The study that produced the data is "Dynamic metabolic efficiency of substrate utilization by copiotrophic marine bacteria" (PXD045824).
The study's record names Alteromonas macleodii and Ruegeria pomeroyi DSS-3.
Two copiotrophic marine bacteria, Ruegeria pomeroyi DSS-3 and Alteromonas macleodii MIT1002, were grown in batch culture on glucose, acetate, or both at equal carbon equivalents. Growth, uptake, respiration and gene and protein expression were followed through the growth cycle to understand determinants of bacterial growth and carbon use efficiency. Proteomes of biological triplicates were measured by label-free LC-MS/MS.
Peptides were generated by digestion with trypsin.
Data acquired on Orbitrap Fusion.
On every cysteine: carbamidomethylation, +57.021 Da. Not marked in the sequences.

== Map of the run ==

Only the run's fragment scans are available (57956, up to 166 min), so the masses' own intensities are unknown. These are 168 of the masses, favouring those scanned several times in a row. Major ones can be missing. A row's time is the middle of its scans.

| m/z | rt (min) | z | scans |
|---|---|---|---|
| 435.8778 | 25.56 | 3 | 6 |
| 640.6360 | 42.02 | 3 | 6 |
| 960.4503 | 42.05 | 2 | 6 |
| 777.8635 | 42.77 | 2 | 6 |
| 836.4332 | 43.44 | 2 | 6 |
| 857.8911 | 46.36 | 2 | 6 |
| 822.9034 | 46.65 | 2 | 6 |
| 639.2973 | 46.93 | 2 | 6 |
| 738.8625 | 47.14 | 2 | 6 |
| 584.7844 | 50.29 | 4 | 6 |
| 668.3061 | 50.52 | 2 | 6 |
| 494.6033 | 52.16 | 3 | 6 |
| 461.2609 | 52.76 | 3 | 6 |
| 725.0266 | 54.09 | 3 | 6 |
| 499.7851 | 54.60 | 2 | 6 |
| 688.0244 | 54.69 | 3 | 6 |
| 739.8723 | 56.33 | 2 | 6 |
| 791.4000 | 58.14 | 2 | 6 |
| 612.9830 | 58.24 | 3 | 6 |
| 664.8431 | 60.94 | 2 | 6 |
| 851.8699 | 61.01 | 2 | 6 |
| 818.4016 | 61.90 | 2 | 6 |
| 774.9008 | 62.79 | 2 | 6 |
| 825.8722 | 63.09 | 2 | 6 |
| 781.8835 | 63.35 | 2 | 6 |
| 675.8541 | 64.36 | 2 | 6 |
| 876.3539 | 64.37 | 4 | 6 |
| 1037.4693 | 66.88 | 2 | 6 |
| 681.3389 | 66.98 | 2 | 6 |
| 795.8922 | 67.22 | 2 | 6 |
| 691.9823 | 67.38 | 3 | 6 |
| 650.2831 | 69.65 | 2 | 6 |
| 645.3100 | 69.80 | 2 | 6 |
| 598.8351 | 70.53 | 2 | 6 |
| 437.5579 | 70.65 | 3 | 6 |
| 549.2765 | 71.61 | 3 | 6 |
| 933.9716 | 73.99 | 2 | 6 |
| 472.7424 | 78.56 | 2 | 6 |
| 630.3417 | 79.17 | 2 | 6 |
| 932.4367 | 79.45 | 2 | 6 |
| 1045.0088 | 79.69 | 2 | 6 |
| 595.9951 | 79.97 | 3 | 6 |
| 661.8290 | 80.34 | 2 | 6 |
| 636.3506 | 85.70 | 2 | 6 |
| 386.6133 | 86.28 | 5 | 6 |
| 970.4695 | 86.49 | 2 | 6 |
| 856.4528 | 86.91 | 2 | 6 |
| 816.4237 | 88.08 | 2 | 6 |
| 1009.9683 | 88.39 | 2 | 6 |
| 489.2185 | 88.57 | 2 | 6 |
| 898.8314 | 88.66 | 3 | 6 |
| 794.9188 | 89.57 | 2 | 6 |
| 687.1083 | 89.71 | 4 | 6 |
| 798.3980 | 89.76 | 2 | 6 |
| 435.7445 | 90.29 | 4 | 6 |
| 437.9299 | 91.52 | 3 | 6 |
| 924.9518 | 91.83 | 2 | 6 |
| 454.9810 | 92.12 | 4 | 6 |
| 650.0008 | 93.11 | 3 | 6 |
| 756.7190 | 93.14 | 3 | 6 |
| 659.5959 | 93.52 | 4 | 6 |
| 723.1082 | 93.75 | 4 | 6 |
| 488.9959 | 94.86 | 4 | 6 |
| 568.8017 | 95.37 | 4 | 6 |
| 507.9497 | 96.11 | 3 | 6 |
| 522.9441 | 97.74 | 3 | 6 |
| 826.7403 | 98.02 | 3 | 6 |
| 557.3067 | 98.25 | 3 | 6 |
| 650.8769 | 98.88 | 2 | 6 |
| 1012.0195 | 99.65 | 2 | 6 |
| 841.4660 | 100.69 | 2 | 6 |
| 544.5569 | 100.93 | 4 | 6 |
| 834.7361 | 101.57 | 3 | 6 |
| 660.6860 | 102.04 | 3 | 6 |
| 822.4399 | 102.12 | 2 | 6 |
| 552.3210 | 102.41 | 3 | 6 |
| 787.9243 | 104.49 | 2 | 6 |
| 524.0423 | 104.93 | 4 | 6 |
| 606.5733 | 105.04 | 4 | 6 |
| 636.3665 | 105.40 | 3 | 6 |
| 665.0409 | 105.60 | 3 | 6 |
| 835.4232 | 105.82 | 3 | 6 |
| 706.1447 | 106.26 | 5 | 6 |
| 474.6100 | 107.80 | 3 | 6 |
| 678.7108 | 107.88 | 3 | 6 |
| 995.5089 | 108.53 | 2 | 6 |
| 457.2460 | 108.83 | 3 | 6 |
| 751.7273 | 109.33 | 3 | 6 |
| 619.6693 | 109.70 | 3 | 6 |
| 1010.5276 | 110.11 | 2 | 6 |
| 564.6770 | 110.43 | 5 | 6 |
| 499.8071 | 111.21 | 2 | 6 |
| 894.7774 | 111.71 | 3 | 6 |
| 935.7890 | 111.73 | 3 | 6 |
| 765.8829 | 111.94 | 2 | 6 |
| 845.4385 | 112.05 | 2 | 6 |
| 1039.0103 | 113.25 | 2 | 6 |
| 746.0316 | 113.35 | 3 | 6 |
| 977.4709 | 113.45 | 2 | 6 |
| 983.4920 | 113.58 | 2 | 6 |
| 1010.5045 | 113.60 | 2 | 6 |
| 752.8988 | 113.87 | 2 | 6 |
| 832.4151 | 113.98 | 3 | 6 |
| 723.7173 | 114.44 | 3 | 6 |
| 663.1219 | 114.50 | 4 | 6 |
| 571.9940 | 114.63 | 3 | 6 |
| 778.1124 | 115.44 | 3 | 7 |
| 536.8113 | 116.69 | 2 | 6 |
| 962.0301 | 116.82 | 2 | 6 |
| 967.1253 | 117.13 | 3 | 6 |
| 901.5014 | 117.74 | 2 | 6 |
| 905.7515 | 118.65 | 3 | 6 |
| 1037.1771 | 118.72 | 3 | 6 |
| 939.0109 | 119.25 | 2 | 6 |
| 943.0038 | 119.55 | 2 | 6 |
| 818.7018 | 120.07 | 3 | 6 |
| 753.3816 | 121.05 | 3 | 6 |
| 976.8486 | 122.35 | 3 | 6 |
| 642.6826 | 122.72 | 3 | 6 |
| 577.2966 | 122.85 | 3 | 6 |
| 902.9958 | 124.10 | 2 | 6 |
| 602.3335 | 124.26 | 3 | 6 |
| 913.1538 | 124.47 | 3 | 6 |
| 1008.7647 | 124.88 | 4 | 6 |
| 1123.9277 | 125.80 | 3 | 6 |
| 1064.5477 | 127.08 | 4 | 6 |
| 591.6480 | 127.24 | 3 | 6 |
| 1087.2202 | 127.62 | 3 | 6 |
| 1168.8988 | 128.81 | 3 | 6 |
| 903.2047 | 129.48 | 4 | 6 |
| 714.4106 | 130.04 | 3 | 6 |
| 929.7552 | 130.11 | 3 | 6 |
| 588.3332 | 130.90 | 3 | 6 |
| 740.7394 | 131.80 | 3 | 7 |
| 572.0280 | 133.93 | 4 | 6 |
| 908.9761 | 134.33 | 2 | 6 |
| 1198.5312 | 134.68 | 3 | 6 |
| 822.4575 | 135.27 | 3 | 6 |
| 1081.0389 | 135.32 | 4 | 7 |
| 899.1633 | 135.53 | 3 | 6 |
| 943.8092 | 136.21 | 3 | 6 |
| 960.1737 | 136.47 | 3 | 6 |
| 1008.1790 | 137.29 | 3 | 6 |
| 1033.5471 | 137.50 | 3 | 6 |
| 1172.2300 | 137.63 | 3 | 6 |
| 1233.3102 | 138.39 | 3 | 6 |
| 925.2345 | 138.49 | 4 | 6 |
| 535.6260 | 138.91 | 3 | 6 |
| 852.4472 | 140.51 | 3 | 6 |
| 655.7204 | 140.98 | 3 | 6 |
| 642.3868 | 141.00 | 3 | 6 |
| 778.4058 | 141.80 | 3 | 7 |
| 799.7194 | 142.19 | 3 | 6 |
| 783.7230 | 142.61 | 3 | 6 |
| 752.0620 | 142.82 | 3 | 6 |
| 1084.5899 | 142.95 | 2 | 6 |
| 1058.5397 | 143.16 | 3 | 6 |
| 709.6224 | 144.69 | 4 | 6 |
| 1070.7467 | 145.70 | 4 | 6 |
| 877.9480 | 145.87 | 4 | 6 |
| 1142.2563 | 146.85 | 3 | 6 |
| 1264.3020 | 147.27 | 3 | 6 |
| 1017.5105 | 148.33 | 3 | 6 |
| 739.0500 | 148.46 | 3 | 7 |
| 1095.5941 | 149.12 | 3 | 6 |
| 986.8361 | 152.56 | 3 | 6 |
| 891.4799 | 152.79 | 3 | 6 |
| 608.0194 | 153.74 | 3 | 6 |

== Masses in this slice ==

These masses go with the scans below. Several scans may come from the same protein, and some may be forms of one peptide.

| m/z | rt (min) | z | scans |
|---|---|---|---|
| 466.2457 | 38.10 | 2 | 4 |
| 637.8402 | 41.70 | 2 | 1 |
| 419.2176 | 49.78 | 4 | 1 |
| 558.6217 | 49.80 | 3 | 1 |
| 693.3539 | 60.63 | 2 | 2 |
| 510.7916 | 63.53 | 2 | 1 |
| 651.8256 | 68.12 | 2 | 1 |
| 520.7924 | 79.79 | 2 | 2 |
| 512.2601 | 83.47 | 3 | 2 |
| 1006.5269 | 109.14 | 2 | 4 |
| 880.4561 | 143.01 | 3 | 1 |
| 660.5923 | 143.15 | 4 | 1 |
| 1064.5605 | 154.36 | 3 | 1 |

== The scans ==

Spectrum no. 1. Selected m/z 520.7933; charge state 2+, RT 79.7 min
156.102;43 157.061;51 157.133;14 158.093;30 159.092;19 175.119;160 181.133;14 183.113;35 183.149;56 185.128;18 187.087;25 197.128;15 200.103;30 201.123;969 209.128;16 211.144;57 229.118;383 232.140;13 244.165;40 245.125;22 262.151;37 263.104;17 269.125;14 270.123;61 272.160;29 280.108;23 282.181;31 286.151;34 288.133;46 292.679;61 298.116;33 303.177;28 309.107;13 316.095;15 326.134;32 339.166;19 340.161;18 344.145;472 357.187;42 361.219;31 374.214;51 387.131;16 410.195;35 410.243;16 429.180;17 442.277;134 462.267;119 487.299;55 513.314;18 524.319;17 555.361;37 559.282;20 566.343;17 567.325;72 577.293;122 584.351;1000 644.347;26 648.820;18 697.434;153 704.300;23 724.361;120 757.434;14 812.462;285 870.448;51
Best hit: DIDIPLAQR
Confidence: 90%
Source protein: Aldehyde dehydrogenase family protein (SPO3368, Q5LN44)
Interpreted peaks:
156.102;43[?] 157.061;51[?] 157.133;14[int(LA-CO)] 158.093;30[y1-NH3] 159.092;19[?] 175.119;160[y1] 181.133;14[?] 183.113;35[?] 183.149;56[int(IP-CO)] 185.128;18[int(LA)] 187.087;25[?] 197.128;15[?] 200.103;30[int(AQ)] 201.123;969[a2] 209.128;16[?] 211.144;57[int(IP)] 229.118;383[b2] 232.140;13[?] 244.165;40[?] 245.125;22[?] 262.151;37[?] 263.104;17[?] 269.125;14[?] 270.123;61[?] 272.160;29[?] 280.108;23[?] 282.181;31[int(PLA)] 286.151;34[y2-NH3] 288.133;46[?] 292.679;61[y5²⁺] 298.116;33[?] 303.177;28[y2] 309.107;13[?] 316.095;15[?] 326.134;32[b3-H2O] 339.166;19[?] 340.161;18[?] 344.145;472[b3] 357.187;42[y3-NH3] 361.219;31[?] 374.214;51[y3] 387.131;16[?] 410.195;35[?] 410.243;16[?] 429.180;17[?] 442.277;134[?] 462.267;119[?] 487.299;55[y4] 513.314;18[?] 524.319;17[?] 555.361;37[?] 559.282;20[?] 566.343;17[?] 567.325;72[y5-NH3] 577.293;122[?] 584.351;1000[y5] 644.347;26[?] 648.820;18[?] 697.434;153[y6] 704.300;23[?] 724.361;120[?] 757.434;14[?] 812.462;285[y7] 870.448;51[?]
Likely co-fragmented peptide: EWFDTVSR, 2+, precursor 520.25. Ions: y2 (262.151) | y3 (361.219) | y4 (462.267) | y5 (577.293) | y6 (724.361)

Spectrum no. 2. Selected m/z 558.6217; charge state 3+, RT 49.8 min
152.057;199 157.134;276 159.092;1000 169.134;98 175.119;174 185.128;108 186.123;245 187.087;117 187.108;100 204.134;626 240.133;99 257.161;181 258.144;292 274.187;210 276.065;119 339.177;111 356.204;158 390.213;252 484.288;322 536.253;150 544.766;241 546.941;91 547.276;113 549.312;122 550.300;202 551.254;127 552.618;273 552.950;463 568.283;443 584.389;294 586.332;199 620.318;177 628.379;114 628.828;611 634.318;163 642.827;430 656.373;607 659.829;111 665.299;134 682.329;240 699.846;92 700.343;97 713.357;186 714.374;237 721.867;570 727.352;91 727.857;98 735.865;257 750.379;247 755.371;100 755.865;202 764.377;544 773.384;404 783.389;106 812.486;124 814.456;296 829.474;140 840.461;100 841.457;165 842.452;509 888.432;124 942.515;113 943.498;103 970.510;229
Best hit: QARPDGGYSRPVWGK
Confidence: 99%
Source protein: Aldehyde dehydrogenase family protein (SPO3368, Q5LN44)
Interpreted peaks:
152.057;199[?] 157.134;276[?] 159.092;1000[imm. W] 169.134;98[?] 175.119;174[?] 185.128;108[?] 186.123;245[y2-H2O] 187.087;117[?] 187.108;100[y2-NH3] 204.134;626[y2] 240.133;99[?] 257.161;181[?] 258.144;292[?] 274.187;210[?] 276.065;119[?] 339.177;111[b3-NH3] 356.204;158[b3] 390.213;252[y3] 484.288;322[?] 536.253;150[b10-NH3²⁺] 544.766;241[b10²⁺] 546.941;91[?] 547.276;113[?] 549.312;122[?] 550.300;202[?] 551.254;127[b5-NH3] 552.618;273[p-H2O³⁺] 552.950;463[p-NH3³⁺] 568.283;443[b5] 584.389;294[?] 586.332;199[y5] 620.318;177[?] 628.379;114[?] 628.828;611[?] 634.318;163[b12-NH3²⁺] 642.827;430[b12²⁺] 656.373;607[?] 659.829;111[y12²⁺] 665.299;134[b7-NH3] 682.329;240[b7] 699.846;92[?] 700.343;97[?] 713.357;186[?] 714.374;237[?] 721.867;570[?] 727.352;91[b13-NH3²⁺] 727.857;98[b13-NH3²⁺ 13C] 735.865;257[b13²⁺] 750.379;247[?] 755.371;100[b14-H2O²⁺] 755.865;202[b14-NH3²⁺] 764.377;544[b14²⁺] 773.384;404[?] 783.389;106[?] 812.486;124[?] 814.456;296[?] 829.474;140[y7] 840.461;100[?] 841.457;165[?] 842.452;509[?] 888.432;124[?] 942.515;113[?] 943.498;103[?] 970.510;229[?]
Likely co-fragmented peptide: RIVDTAWQK, 2+, precursor 558.81. Ions: b4 (484.288) | b6 (656.373) | b7 (842.452) | b8 (970.510)

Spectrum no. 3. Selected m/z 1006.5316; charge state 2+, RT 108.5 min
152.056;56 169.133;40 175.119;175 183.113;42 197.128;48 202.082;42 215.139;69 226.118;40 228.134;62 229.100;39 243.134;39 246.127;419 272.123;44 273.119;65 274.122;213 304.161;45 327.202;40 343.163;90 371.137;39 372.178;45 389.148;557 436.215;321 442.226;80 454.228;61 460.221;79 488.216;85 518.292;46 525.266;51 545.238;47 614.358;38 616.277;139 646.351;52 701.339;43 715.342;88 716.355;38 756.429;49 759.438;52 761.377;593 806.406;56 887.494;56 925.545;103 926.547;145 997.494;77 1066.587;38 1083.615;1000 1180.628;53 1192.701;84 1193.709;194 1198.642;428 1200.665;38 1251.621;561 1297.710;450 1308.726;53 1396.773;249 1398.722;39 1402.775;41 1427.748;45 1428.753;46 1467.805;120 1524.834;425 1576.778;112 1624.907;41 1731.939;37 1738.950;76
Best hit: CIDVGAVVDPVQLQTIER
Confidence: 99%
Source protein: Aldehyde dehydrogenase family protein (SPO3368, Q5LN44)
Interpreted peaks:
152.056;56[?] 169.133;40[int(PV-CO)] 175.119;175[y1] 183.113;42[?] 197.128;48[int(PV)] 202.082;42[?] 215.139;69[int(TI)] 226.118;40[?] 228.134;62[int(VQ)] 229.100;39[?] 243.134;39[int(IE)] 246.127;419[a2] 272.123;44[int(DVG)] 273.119;65[?] 274.122;213[b2] 304.161;45[y2] 327.202;40[int(VGAV)] 343.163;90[int(DVGA)] 371.137;39[b3-H2O] 372.178;45[?] 389.148;557[b3] 436.215;321[?] 442.226;80[?] 454.228;61[?] 460.221;79[a4] 488.216;85[b4] 518.292;46[y4] 525.266;51[?] 545.238;47[b5] 614.358;38[?] 616.277;139[b6] 646.351;52[y5] 701.339;43[?] 715.342;88[b7] 716.355;38[?] 756.429;49[?] 759.438;52[y6] 761.377;593[?] 806.406;56[?] 887.494;56[y7] 925.545;103[?] 926.547;145[?] 997.494;77[?] 1066.587;38[y9-NH3] 1083.615;1000[y9] 1180.628;53[y10-H2O] 1192.701;84[?] 1193.709;194[?] 1198.642;428[y10] 1200.665;38[?] 1251.621;561[?] 1297.710;450[y11] 1308.726;53[?] 1396.773;249[y12] 1398.722;39[?] 1402.775;41[?] 1427.748;45[?] 1428.753;46[?] 1467.805;120[y13] 1524.834;425[y14] 1576.778;112[?] 1624.907;41[?] 1731.939;37[?] 1738.950;76[?]

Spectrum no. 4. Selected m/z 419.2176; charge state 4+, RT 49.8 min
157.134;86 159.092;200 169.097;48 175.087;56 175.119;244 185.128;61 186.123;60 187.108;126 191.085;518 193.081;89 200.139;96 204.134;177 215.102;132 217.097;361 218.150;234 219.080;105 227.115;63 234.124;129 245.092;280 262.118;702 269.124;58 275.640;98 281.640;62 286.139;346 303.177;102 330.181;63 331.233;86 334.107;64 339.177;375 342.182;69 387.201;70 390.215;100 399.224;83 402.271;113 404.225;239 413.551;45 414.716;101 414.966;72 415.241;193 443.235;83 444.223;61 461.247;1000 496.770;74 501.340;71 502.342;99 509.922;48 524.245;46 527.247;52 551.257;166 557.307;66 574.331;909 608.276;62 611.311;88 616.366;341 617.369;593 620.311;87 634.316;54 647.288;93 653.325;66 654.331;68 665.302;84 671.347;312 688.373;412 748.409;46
Best hit: QARPDGGYSRPVWGK
Confidence: 90%
Source protein: Aldehyde dehydrogenase family protein (SPO3368, Q5LN44)
Interpreted peaks:
157.134;86[?] 159.092;200[imm. W] 169.097;48[?] 175.087;56[?] 175.119;244[?] 185.128;61[?] 186.123;60[y2-H2O] 187.108;126[y2-NH3] 191.085;518[?] 193.081;89[?] 200.139;96[?] 204.134;177[y2] 215.102;132[?] 217.097;361[?] 218.150;234[?] 219.080;105[?] 227.115;63[?] 234.124;129[?] 245.092;280[?] 262.118;702[?] 269.124;58[?] 275.640;98[b5-H2O²⁺] 281.640;62[?] 286.139;346[?] 303.177;102[?] 330.181;63[?] 331.233;86[?] 334.107;64[?] 339.177;375[b3-NH3] 342.182;69[?] 387.201;70[?] 390.215;100[y3] 399.224;83[?] 402.271;113[?] 404.225;239[?] 413.551;45[?] 414.716;101[p-H2O⁴⁺] 414.966;72[p-NH3⁴⁺] 415.241;193[y7²⁺] 443.235;83[?] 444.223;61[?] 461.247;1000[?] 496.770;74[y8²⁺] 501.340;71[?] 502.342;99[?] 509.922;48[b14³⁺] 524.245;46[?] 527.247;52[?] 551.257;166[b5-NH3] 557.307;66[?] 574.331;909[?] 608.276;62[b6-NH3] 611.311;88[y11²⁺] 616.366;341[?] 617.369;593[?] 620.311;87[?] 634.316;54[b12-NH3²⁺] 647.288;93[?] 653.325;66[?] 654.331;68[?] 665.302;84[b7-NH3] 671.347;312[?] 688.373;412[?] 748.409;46[?]
Likely co-fragmented peptide: SMDVAIAK, 2+, precursor 417.72. Ions: y2 (218.150) | b2 (219.080) | y3 (331.233) | b3 (334.107) | y4 (402.271) | y5 (501.340) | y6 (616.366)

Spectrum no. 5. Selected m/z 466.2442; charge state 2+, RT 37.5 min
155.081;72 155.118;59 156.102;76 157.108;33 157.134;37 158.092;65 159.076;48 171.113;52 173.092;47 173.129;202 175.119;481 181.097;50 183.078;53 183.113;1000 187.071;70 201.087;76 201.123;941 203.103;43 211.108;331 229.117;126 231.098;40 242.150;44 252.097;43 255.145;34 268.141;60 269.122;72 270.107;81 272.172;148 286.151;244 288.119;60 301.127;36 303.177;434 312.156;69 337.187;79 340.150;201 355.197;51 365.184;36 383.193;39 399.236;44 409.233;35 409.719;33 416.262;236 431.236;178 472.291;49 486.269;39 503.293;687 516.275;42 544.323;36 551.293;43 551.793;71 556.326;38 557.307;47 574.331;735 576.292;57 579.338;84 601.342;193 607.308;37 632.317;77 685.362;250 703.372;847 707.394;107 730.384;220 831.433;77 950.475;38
Best hit: EVEASIQR
Confidence: 99%
Source protein: Aldehyde dehydrogenase family protein (SPO3368, Q5LN44)
Interpreted peaks:
155.081;72[?] 155.118;59[?] 156.102;76[?] 157.108;33[y1-H2O] 157.134;37[?] 158.092;65[y1-NH3] 159.076;48[int(AS)] 171.113;52[?] 173.092;47[int(EA-CO)] 173.129;202[?] 175.119;481[y1] 181.097;50[?] 183.078;53[int(EA-H2O)] 183.113;1000[?] 187.071;70[?] 201.087;76[int(EA)] 201.123;941[a2] 203.103;43[?] 211.108;331[b2-H2O] 229.117;126[b2] 231.098;40[?] 242.150;44[int(IQ)] 252.097;43[?] 255.145;34[?] 268.141;60[?] 269.122;72[?] 270.107;81[int(EAS-H2O)] 272.172;148[?] 286.151;244[y2-NH3] 288.119;60[int(EAS)] 301.127;36[?] 303.177;434[y2] 312.156;69[?] 337.187;79[?] 340.150;201[b3-H2O] 355.197;51[?] 365.184;36[?] 383.193;39[?] 399.236;44[y3-NH3] 409.233;35[?] 409.719;33[?] 416.262;236[y3] 431.236;178[?] 472.291;49[?] 486.269;39[y4-NH3] 503.293;687[y4] 516.275;42[?] 544.323;36[?] 551.293;43[?] 551.793;71[?] 556.326;38[?] 557.307;47[y5-NH3] 574.331;735[y5] 576.292;57[?] 579.338;84[?] 601.342;193[?] 607.308;37[?] 632.317;77[?] 685.362;250[y6-H2O] 703.372;847[y6] 707.394;107[?] 730.384;220[?] 831.433;77[?] 950.475;38[?]
Likely co-fragmented peptide: VACDGGEGALGHPR, 3+, precursor 465.89. Ions: b2 (171.113) | y2 (272.172) | y3 (409.233) | y5 (579.338) | y7 (707.394) | y10 (950.475)

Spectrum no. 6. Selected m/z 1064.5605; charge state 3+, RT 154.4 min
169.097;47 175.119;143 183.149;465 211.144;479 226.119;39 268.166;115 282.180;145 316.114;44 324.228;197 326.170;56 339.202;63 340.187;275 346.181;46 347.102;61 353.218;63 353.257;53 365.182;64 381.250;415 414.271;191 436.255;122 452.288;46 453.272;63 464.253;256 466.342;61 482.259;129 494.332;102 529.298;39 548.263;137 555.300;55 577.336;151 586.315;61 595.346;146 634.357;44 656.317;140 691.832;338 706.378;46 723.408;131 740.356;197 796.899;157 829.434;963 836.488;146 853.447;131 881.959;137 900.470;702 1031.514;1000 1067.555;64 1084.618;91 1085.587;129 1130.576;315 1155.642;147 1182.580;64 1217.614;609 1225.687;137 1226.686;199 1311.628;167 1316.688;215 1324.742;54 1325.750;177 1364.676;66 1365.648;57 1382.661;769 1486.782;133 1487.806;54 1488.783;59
Best hit: EPVGVIGALCADEAPLLGLVSVMAPAIAMGNR
Confidence: 95%
Source protein: Aldehyde dehydrogenase family protein (SPO3368, Q5LN44)
Interpreted peaks:
169.097;47[int(AP)] 175.119;143[y1] 183.149;465[int(PL-CO)] 211.144;479[int(PL)] 226.119;39[?] 268.166;115[?] 282.180;145[int(APL)] 316.114;44[int(ADE)] 324.228;197[int(PLL)] 326.170;56[b3] 339.202;63[?] 340.187;275[?] 346.181;46[y3] 347.102;61[int(CAD)] 353.218;63[int(PVGV)] 353.257;53[?] 365.182;64[b4-H2O] 381.250;415[int(PLLG)] 414.271;191[?] 436.255;122[?] 452.288;46[?] 453.272;63[?] 464.253;256[b5-H2O] 466.342;61[?] 482.259;129[b5] 494.332;102[int(PLLGL)] 529.298;39[?] 548.263;137[y5] 555.300;55[?] 577.336;151[b6-H2O] 586.315;61[?] 595.346;146[b6] 634.357;44[b7-H2O] 656.317;140[?] 691.832;338[?] 706.378;46[y14-H2O²⁺] 723.408;131[b8] 740.356;197[?] 796.899;157[?] 829.434;963[y8] 836.488;146[b9] 853.447;131[?] 881.959;137[?] 900.470;702[y9] 1031.514;1000[y10] 1067.555;64[b11] 1084.618;91[?] 1085.587;129[?] 1130.576;315[y11] 1155.642;147[?] 1182.580;64[b12] 1217.614;609[y12] 1225.687;137[?] 1226.686;199[?] 1311.628;167[b13] 1316.688;215[y13] 1324.742;54[?] 1325.750;177[?] 1364.676;66[?] 1365.648;57[?] 1382.661;769[b14] 1486.782;133[y15] 1487.806;54[?] 1488.783;59[?]

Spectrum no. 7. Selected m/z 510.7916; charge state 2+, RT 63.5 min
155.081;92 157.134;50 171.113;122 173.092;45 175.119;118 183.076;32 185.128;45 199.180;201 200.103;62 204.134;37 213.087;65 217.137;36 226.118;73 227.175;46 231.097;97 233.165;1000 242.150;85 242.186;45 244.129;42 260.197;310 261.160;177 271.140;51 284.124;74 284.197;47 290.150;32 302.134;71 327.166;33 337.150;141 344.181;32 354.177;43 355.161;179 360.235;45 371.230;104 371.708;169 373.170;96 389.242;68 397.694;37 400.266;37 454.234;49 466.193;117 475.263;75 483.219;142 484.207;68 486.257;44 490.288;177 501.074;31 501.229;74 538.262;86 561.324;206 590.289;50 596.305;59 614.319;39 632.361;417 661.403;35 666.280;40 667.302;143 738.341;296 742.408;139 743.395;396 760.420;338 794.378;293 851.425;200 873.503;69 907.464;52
Best hit: FLQAATEIK
Confidence: 99%
Source protein: Aldehyde dehydrogenase family protein (SPO3368, Q5LN44)
Interpreted peaks:
155.081;92[int(AT-H2O)] 157.134;50[?] 171.113;122[?] 173.092;45[int(AT)] 175.119;118[?] 183.076;32[?] 185.128;45[?] 199.180;201[?] 200.103;62[int(QA)] 204.134;37[?] 213.087;65[int(TE-H2O)] 217.137;36[?] 226.118;73[int(AAT-H2O)] 227.175;46[?] 231.097;97[int(TE)] 233.165;1000[a2] 242.150;85[int(LQ)] 242.186;45[y2-H2O] 244.129;42[int(AAT)] 260.197;310[y2] 261.160;177[b2] 271.140;51[int(QAA)] 284.124;74[int(ATE-H2O)] 284.197;47[?] 290.150;32[?] 302.134;71[int(ATE)] 327.166;33[?] 337.150;141[?] 344.181;32[int(TEI)] 354.177;43[?] 355.161;179[?] 360.235;45[?] 371.230;104[y3-H2O] 371.708;169[y7-H2O²⁺] 373.170;96[int(AATE)] 389.242;68[y3] 397.694;37[?] 400.266;37[?] 454.234;49[?] 466.193;117[?] 475.263;75[?] 483.219;142[?] 484.207;68[?] 486.257;44[?] 490.288;177[y4] 501.074;31[?] 501.229;74[?] 538.262;86[?] 561.324;206[y5] 590.289;50[?] 596.305;59[?] 614.319;39[?] 632.361;417[y6] 661.403;35[?] 666.280;40[?] 667.302;143[?] 738.341;296[?] 742.408;139[y7-H2O] 743.395;396[y7-NH3] 760.420;338[y7] 794.378;293[?] 851.425;200[?] 873.503;69[y8] 907.464;52[?]

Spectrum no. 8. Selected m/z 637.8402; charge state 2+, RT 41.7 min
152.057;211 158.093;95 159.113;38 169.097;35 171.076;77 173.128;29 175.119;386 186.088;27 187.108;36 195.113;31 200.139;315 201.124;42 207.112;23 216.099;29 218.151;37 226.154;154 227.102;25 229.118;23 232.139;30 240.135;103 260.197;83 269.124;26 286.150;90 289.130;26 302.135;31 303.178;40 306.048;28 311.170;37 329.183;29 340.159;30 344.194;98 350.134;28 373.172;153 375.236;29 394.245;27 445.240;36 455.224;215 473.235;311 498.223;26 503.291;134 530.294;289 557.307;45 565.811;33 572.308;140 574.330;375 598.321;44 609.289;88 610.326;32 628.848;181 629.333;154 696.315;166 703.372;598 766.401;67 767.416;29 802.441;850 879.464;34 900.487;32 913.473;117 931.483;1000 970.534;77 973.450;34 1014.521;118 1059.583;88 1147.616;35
Relative to scan 5, this peptide measures about 343.19 Da heavier. Recurring here: scan 5's y1, y2, y4, y5 and y6. Shifted by that mass: scan 5's b2 to 572.308 (b6 here).
Best hit: SGAKEVEASIQR
Confidence: 99%
Source protein: Aldehyde dehydrogenase family protein (SPO3368, Q5LN44)
Interpreted peaks:
152.057;211[?] 158.093;95[y1-NH3] 159.113;38[?] 169.097;35[?] 171.076;77[?] 173.128;29[int(SI-CO)] 175.119;386[y1] 186.088;27[?] 187.108;36[?] 195.113;31[?] 200.139;315[int(AK)] 201.124;42[int(SI)] 207.112;23[?] 216.099;29[b3] 218.151;37[?] 226.154;154[?] 227.102;25[?] 229.118;23[int(EV)] 232.139;30[?] 240.135;103[?] 260.197;83[?] 269.124;26[?] 286.150;90[y2-NH3] 289.130;26[?] 302.135;31[?] 303.178;40[y2] 306.048;28[?] 311.170;37[int(AKE-H2O)] 329.183;29[int(AKE)] 340.159;30[?] 344.194;98[b4] 350.134;28[?] 373.172;153[?] 375.236;29[?] 394.245;27[?] 445.240;36[a5] 455.224;215[b5-H2O] 473.235;311[b5] 498.223;26[?] 503.291;134[y4] 530.294;289[y9²⁺] 557.307;45[y5-NH3] 565.811;33[y10²⁺] 572.308;140[b6] 574.330;375[y5] 598.321;44[?] 609.289;88[?] 610.326;32[?] 628.848;181[?] 629.333;154[?] 696.315;166[?] 703.372;598[y6] 766.401;67[?] 767.416;29[?] 802.441;850[y7] 879.464;34[?] 900.487;32[?] 913.473;117[y8-H2O] 931.483;1000[y8] 970.534;77[?] 973.450;34[?] 1014.521;118[?] 1059.583;88[y9] 1147.616;35[?]

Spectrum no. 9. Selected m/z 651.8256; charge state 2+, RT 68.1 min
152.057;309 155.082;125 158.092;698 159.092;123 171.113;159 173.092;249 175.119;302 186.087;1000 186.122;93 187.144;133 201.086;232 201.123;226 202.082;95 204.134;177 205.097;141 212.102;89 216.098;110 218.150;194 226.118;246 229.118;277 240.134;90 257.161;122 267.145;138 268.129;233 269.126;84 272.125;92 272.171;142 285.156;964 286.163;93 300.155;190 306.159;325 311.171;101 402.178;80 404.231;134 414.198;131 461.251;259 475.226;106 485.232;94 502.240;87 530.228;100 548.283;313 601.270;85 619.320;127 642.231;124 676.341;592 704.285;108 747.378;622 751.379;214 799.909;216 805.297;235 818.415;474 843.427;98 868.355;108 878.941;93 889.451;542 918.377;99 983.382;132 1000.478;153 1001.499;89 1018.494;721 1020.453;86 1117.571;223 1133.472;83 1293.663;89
Best hit: NAVEAAAGASGWAK
Confidence: 99%
Source protein: Aldehyde dehydrogenase family protein (SPO3368, Q5LN44)
Interpreted peaks:
152.057;309[?] 155.082;125[?] 158.092;698[a2] 159.092;123[imm. W] 171.113;159[int(AV)] 173.092;249[int(EA-CO)] 175.119;302[?] 186.087;1000[b2] 186.122;93[?] 187.144;133[?] 201.086;232[int(EA)] 201.123;226[y2-NH3] 202.082;95[?] 204.134;177[?] 205.097;141[?] 212.102;89[?] 216.098;110[int(GAS)] 218.150;194[y2] 226.118;246[?] 229.118;277[int(VE)] 240.134;90[?] 257.161;122[a3] 267.145;138[b3-H2O] 268.129;233[b3-NH3] 269.126;84[?] 272.125;92[int(EAA)] 272.171;142[?] 285.156;964[b3] 286.163;93[?] 300.155;190[int(AVE)] 306.159;325[?] 311.171;101[?] 402.178;80[int(ASGW)] 404.231;134[y3] 414.198;131[b4] 461.251;259[y4] 475.226;106[?] 485.232;94[b5] 502.240;87[?] 530.228;100[?] 548.283;313[y5] 601.270;85[?] 619.320;127[y6] 642.231;124[?] 676.341;592[y7] 704.285;108[?] 747.378;622[y8] 751.379;214[?] 799.909;216[?] 805.297;235[?] 818.415;474[y9] 843.427;98[?] 868.355;108[?] 878.941;93[?] 889.451;542[y10] 918.377;99[?] 983.382;132[?] 1000.478;153[y11-H2O] 1001.499;89[?] 1018.494;721[y11] 1020.453;86[?] 1117.571;223[y12] 1133.472;83[?] 1293.663;89[?]

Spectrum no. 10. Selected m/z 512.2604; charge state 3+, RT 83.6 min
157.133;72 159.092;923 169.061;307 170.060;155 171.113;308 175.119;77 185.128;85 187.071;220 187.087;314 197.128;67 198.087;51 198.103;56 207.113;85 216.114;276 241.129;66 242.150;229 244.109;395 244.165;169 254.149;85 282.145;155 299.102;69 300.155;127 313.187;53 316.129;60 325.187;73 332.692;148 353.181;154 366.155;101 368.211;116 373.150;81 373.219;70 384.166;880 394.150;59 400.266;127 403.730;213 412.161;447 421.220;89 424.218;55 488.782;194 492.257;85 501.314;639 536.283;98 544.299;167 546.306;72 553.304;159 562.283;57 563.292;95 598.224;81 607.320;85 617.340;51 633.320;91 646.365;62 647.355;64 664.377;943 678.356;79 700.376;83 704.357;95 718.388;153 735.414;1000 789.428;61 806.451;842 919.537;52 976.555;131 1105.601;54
Best hit: EGGWEGLAAYTRPK
Confidence: 99%
Source protein: Aldehyde dehydrogenase family protein (SPO3368, Q5LN44)
Interpreted peaks:
157.133;72[int(LA-CO)] 159.092;923[imm. W] 169.061;307[b2-H2O] 170.060;155[?] 171.113;308[int(GL)] 175.119;77[?] 185.128;85[int(LA)] 187.071;220[b2] 187.087;314[?] 197.128;67[?] 198.087;51[?] 198.103;56[?] 207.113;85[?] 216.114;276[int(GW-CO)] 241.129;66[?] 242.150;229[int(GLA)] 244.109;395[int(GW)] 244.165;169[y2] 254.149;85[?] 282.145;155[int(EGL-H2O)] 299.102;69[?] 300.155;127[int(EGL)] 313.187;53[int(GLAA)] 316.129;60[int(WE)] 325.187;73[?] 332.692;148[y5²⁺] 353.181;154[?] 366.155;101[?] 368.211;116[y6²⁺] 373.150;81[int(GWE)] 373.219;70[?] 384.166;880[?] 394.150;59[?] 400.266;127[y3] 403.730;213[y7²⁺] 412.161;447[b4-H2O] 421.220;89[int(YTR)] 424.218;55[?] 488.782;194[y9²⁺] 492.257;85[int(AYTR)] 501.314;639[y4] 536.283;98[?] 544.299;167[y10-H2O²⁺] 546.306;72[?] 553.304;159[y10²⁺] 562.283;57[?] 563.292;95[?] 598.224;81[b6-H2O] 607.320;85[?] 617.340;51[?] 633.320;91[?] 646.365;62[y5-H2O] 647.355;64[y5-NH3] 664.377;943[y5] 678.356;79[?] 700.376;83[?] 704.357;95[?] 718.388;153[y6-NH3] 735.414;1000[y6] 789.428;61[y7-NH3] 806.451;842[y7] 919.537;52[y8] 976.555;131[y9] 1105.601;54[y10]
Likely co-fragmented peptide: ARELFTLAADTAAGK, 3+, precursor 512.28. Ions: y6 (562.283) | b5 (617.340) | y7 (633.320) | y8 (704.357)

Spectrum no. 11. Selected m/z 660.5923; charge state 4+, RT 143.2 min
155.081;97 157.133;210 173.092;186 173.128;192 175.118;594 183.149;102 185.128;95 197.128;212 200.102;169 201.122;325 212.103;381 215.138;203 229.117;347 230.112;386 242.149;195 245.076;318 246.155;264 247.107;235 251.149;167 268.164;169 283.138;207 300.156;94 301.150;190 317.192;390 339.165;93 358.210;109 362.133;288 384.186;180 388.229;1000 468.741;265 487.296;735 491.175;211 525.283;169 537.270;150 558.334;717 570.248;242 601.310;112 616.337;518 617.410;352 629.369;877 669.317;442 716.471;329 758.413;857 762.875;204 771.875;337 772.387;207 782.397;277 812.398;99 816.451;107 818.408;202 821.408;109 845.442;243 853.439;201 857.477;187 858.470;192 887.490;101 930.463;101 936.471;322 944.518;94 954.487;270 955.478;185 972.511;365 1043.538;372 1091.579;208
Best hit: NPATGEVLATLTQATQADVEAAVAAAR
Confidence: 90%
Source protein: Aldehyde dehydrogenase family protein (SPO3368, Q5LN44)
Interpreted peaks:
155.081;97[int(AT-H2O)] 157.133;210[int(LA-CO)] 173.092;186[int(AT)] 173.128;192[?] 175.118;594[y1] 183.149;102[?] 185.128;95[int(LA)] 197.128;212[int(TL-H2O)] 200.102;169[int(QA)] 201.122;325[int(EV-CO)] 212.103;381[b2] 215.138;203[int(TL)] 229.117;347[int(EV)] 230.112;386[int(TQ)] 242.149;195[int(AAV)] 245.076;318[?] 246.155;264[y2] 247.107;235[?] 251.149;167[?] 268.164;169[?] 283.138;207[b3] 300.156;94[int(VEA)] 301.150;190[int(TQA)] 317.192;390[y3] 339.165;93[?] 358.210;109[?] 362.133;288[?] 384.186;180[b4] 388.229;1000[y4] 468.741;265[?] 487.296;735[y5] 491.175;211[?] 525.283;169[?] 537.270;150[?] 558.334;717[y6] 570.248;242[b6] 601.310;112[?] 616.337;518[?] 617.410;352[?] 629.369;877[y7] 669.317;442[b7] 716.471;329[?] 758.413;857[y8] 762.875;204[?] 771.875;337[?] 772.387;207[?] 782.397;277[b8] 812.398;99[?] 816.451;107[?] 818.408;202[?] 821.408;109[?] 845.442;243[?] 853.439;201[b9] 857.477;187[y9] 858.470;192[?] 887.490;101[?] 930.463;101[?] 936.471;322[b10-H2O] 944.518;94[?] 954.487;270[b10] 955.478;185[y10-NH3] 972.511;365[y10] 1043.538;372[y11] 1091.579;208[?]

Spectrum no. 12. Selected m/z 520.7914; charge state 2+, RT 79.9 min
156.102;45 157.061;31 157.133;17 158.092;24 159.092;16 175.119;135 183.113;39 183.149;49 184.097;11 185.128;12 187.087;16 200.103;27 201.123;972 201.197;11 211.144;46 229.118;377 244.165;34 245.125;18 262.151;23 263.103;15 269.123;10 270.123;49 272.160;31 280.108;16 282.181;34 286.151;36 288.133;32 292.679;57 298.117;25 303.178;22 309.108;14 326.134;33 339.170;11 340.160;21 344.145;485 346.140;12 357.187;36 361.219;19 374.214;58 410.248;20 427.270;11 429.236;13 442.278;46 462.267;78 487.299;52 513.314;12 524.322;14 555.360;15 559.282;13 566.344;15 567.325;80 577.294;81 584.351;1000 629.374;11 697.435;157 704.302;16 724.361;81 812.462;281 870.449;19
The same precursor as scan 1 and at about the same time. The peaks in common include scan 1's y1, y2, y3, y4, y5, y5²⁺, y6 and y7.
Best hit: DIDIPLAQR
Confidence: 99%
Source protein: Aldehyde dehydrogenase family protein (SPO3368, Q5LN44)
Interpreted peaks:
156.102;45[?] 157.061;31[?] 157.133;17[int(LA-CO)] 158.092;24[y1-NH3] 159.092;16[?] 175.119;135[y1] 183.113;39[?] 183.149;49[int(IP-CO)] 184.097;11[?] 185.128;12[int(LA)] 187.087;16[?] 200.103;27[int(AQ)] 201.123;972[a2] 201.197;11[?] 211.144;46[int(IP)] 229.118;377[b2] 244.165;34[?] 245.125;18[?] 262.151;23[?] 263.103;15[?] 269.123;10[?] 270.123;49[?] 272.160;31[?] 280.108;16[?] 282.181;34[int(PLA)] 286.151;36[y2-NH3] 288.133;32[?] 292.679;57[y5²⁺] 298.117;25[?] 303.178;22[y2] 309.108;14[?] 326.134;33[b3-H2O] 339.170;11[?] 340.160;21[?] 344.145;485[b3] 346.140;12[?] 357.187;36[y3-NH3] 361.219;19[?] 374.214;58[y3] 410.248;20[?] 427.270;11[?] 429.236;13[?] 442.278;46[?] 462.267;78[?] 487.299;52[y4] 513.314;12[?] 524.322;14[?] 555.360;15[?] 559.282;13[?] 566.344;15[?] 567.325;80[y5-NH3] 577.294;81[?] 584.351;1000[y5] 629.374;11[?] 697.435;157[y6] 704.302;16[?] 724.361;81[?] 812.462;281[y7] 870.449;19[?]
Likely co-fragmented peptide: EWFDTVSR, 2+, precursor 520.25. Ions: y2 (262.151) | y3 (361.219) | y4 (462.267) | y5 (577.294) | y6 (724.361)

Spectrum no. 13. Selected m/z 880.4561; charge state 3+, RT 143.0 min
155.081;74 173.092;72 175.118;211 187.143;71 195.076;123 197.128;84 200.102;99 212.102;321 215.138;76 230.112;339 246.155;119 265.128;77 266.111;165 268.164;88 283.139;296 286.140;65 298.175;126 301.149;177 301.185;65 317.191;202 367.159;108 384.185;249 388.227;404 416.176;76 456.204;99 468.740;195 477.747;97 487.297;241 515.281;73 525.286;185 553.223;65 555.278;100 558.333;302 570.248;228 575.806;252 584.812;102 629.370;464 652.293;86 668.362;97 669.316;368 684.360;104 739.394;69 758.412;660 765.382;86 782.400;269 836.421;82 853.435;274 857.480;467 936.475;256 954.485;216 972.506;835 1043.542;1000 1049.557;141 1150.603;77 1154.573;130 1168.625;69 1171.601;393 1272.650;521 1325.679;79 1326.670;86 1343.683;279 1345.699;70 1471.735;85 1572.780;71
Same neutral mass as scan 11, at another charge and at about the same time. Shared peaks include that scan's y4, y5, y6, y7, y8, y9, y10 and y11.
Best hit: NPATGEVLATLTQATQADVEAAVAAAR
Confidence: 99%
Source protein: Aldehyde dehydrogenase family protein (SPO3368, Q5LN44)
Interpreted peaks:
155.081;74[int(AT-H2O)] 173.092;72[int(AT)] 175.118;211[y1] 187.143;71[int(TL-CO)] 195.076;123[b2-NH3] 197.128;84[int(TL-H2O)] 200.102;99[int(QA)] 212.102;321[b2] 215.138;76[int(TL)] 230.112;339[int(TQ)] 246.155;119[y2] 265.128;77[b3-H2O] 266.111;165[b3-NH3] 268.164;88[?] 283.139;296[b3] 286.140;65[int(GEV)] 298.175;126[?] 301.149;177[int(TQA)] 301.185;65[?] 317.191;202[y3] 367.159;108[b4-NH3] 384.185;249[b4] 388.227;404[y4] 416.176;76[int(TQAD)] 456.204;99[int(PATGE)] 468.740;195[?] 477.747;97[y10-H2O²⁺] 487.297;241[y5] 515.281;73[?] 525.286;185[?] 553.223;65[b6-NH3] 555.278;100[int(PATGEV)] 558.333;302[y6] 570.248;228[b6] 575.806;252[?] 584.812;102[?] 629.370;464[y7] 652.293;86[b7-NH3] 668.362;97[?] 669.316;368[b7] 684.360;104[?] 739.394;69[?] 758.412;660[y8] 765.382;86[b8-NH3] 782.400;269[b8] 836.421;82[?] 853.435;274[b9] 857.480;467[y9] 936.475;256[b10-H2O] 954.485;216[b10] 972.506;835[y10] 1043.542;1000[y11] 1049.557;141[b11-H2O] 1150.603;77[b12-H2O] 1154.573;130[y12-NH3] 1168.625;69[b12] 1171.601;393[y12] 1272.650;521[y13] 1325.679;79[y14-H2O] 1326.670;86[y14-NH3] 1343.683;279[y14] 1345.699;70[?] 1471.735;85[y15] 1572.780;71[y16]

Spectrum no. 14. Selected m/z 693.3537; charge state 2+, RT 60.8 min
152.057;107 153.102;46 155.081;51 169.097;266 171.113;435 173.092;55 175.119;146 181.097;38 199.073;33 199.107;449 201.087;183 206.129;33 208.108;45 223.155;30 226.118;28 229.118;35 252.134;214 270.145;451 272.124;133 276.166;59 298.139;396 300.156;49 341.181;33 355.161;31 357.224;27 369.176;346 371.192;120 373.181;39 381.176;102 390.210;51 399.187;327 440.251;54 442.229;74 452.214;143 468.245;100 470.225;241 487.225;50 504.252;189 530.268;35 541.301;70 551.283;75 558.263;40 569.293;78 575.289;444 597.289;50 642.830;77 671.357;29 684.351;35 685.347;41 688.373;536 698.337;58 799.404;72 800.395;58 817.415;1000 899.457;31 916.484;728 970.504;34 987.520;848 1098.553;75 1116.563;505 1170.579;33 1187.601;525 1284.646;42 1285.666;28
Best hit: TPAEAVELANNTR
Confidence: 99%
Source protein: Aldehyde dehydrogenase family protein (SPO3368, Q5LN44)
Interpreted peaks:
152.057;107[?] 153.102;46[?] 155.081;51[?] 169.097;266[int(PA)] 171.113;435[a2] 173.092;55[int(AE-CO)] 175.119;146[y1] 181.097;38[b2-H2O] 199.073;33[?] 199.107;449[b2] 201.087;183[int(AE)] 206.129;33[?] 208.108;45[?] 223.155;30[?] 226.118;28[?] 229.118;35[int(VE)] 252.134;214[b3-H2O] 270.145;451[b3] 272.124;133[int(AEA)] 276.166;59[y2] 298.139;396[int(PAE)] 300.156;49[int(EAV)] 341.181;33[?] 355.161;31[?] 357.224;27[?] 369.176;346[int(PAEA)] 371.192;120[a4] 373.181;39[y3-NH3] 381.176;102[b4-H2O] 390.210;51[y3] 399.187;327[b4] 440.251;54[?] 442.229;74[a5] 452.214;143[b5-H2O] 468.245;100[int(PAEAV)] 470.225;241[b5] 487.225;50[y4-NH3] 504.252;189[y4] 530.268;35[?] 541.301;70[a6] 551.283;75[b6-H2O] 558.263;40[y5-NH3] 569.293;78[b6] 575.289;444[y5] 597.289;50[int(PAEAVE)] 642.830;77[y12²⁺] 671.357;29[?] 684.351;35[p-H2O²⁺] 685.347;41[?] 688.373;536[y6] 698.337;58[b7] 799.404;72[y7-H2O] 800.395;58[y7-NH3] 817.415;1000[y7] 899.457;31[y8-NH3] 916.484;728[y8] 970.504;34[?] 987.520;848[y9] 1098.553;75[y10-H2O] 1116.563;505[y10] 1170.579;33[y11-NH3] 1187.601;525[y11] 1284.646;42[y12] 1285.666;28[?]

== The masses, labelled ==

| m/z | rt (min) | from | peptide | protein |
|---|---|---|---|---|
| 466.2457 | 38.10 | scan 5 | EVEASIQR | Aldehyde dehydrogenase family protein (Q5LN44) |
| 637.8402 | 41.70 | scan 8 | SGAKEVEASIQR | Aldehyde dehydrogenase family protein (Q5LN44) |
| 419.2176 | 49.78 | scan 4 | QARPDGGYSRPVWGK | Aldehyde dehydrogenase family protein (Q5LN44) |
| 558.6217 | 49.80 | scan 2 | QARPDGGYSRPVWGK | Aldehyde dehydrogenase family protein (Q5LN44) |
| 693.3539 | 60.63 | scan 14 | TPAEAVELANNTR | Aldehyde dehydrogenase family protein (Q5LN44) |
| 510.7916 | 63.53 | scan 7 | FLQAATEIK | Aldehyde dehydrogenase family protein (Q5LN44) |
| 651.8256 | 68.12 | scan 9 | NAVEAAAGASGWAK | Aldehyde dehydrogenase family protein (Q5LN44) |
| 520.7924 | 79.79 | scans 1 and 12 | DIDIPLAQR | Aldehyde dehydrogenase family protein (Q5LN44) |
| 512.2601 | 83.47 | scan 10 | EGGWEGLAAYTRPK | Aldehyde dehydrogenase family protein (Q5LN44) |
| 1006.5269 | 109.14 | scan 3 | CIDVGAVVDPVQLQTIER | Aldehyde dehydrogenase family protein (Q5LN44) |
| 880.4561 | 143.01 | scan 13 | NPATGEVLATLTQATQADVEAAVAAAR | Aldehyde dehydrogenase family protein (Q5LN44) |
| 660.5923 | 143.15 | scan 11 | NPATGEVLATLTQATQADVEAAVAAAR | Aldehyde dehydrogenase family protein (Q5LN44) |
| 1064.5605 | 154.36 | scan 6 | EPVGVIGALCADEAPLLGLVSVMAPAIAMGNR | Aldehyde dehydrogenase family protein (Q5LN44) |

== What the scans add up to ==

- Scans 1, 2, 3, 4, 5, 6, 7, 8, 9, 10, 11, 12, 13 and 14: 11 peptides of Aldehyde dehydrogenase family protein (SPO3368, Q5LN44). These scans cover residues 52-78, 127-135, 333-350, 405-417, 469-482, 516-530, 547-560, 596-607, 636-667 and 761-769 of its 777 residues.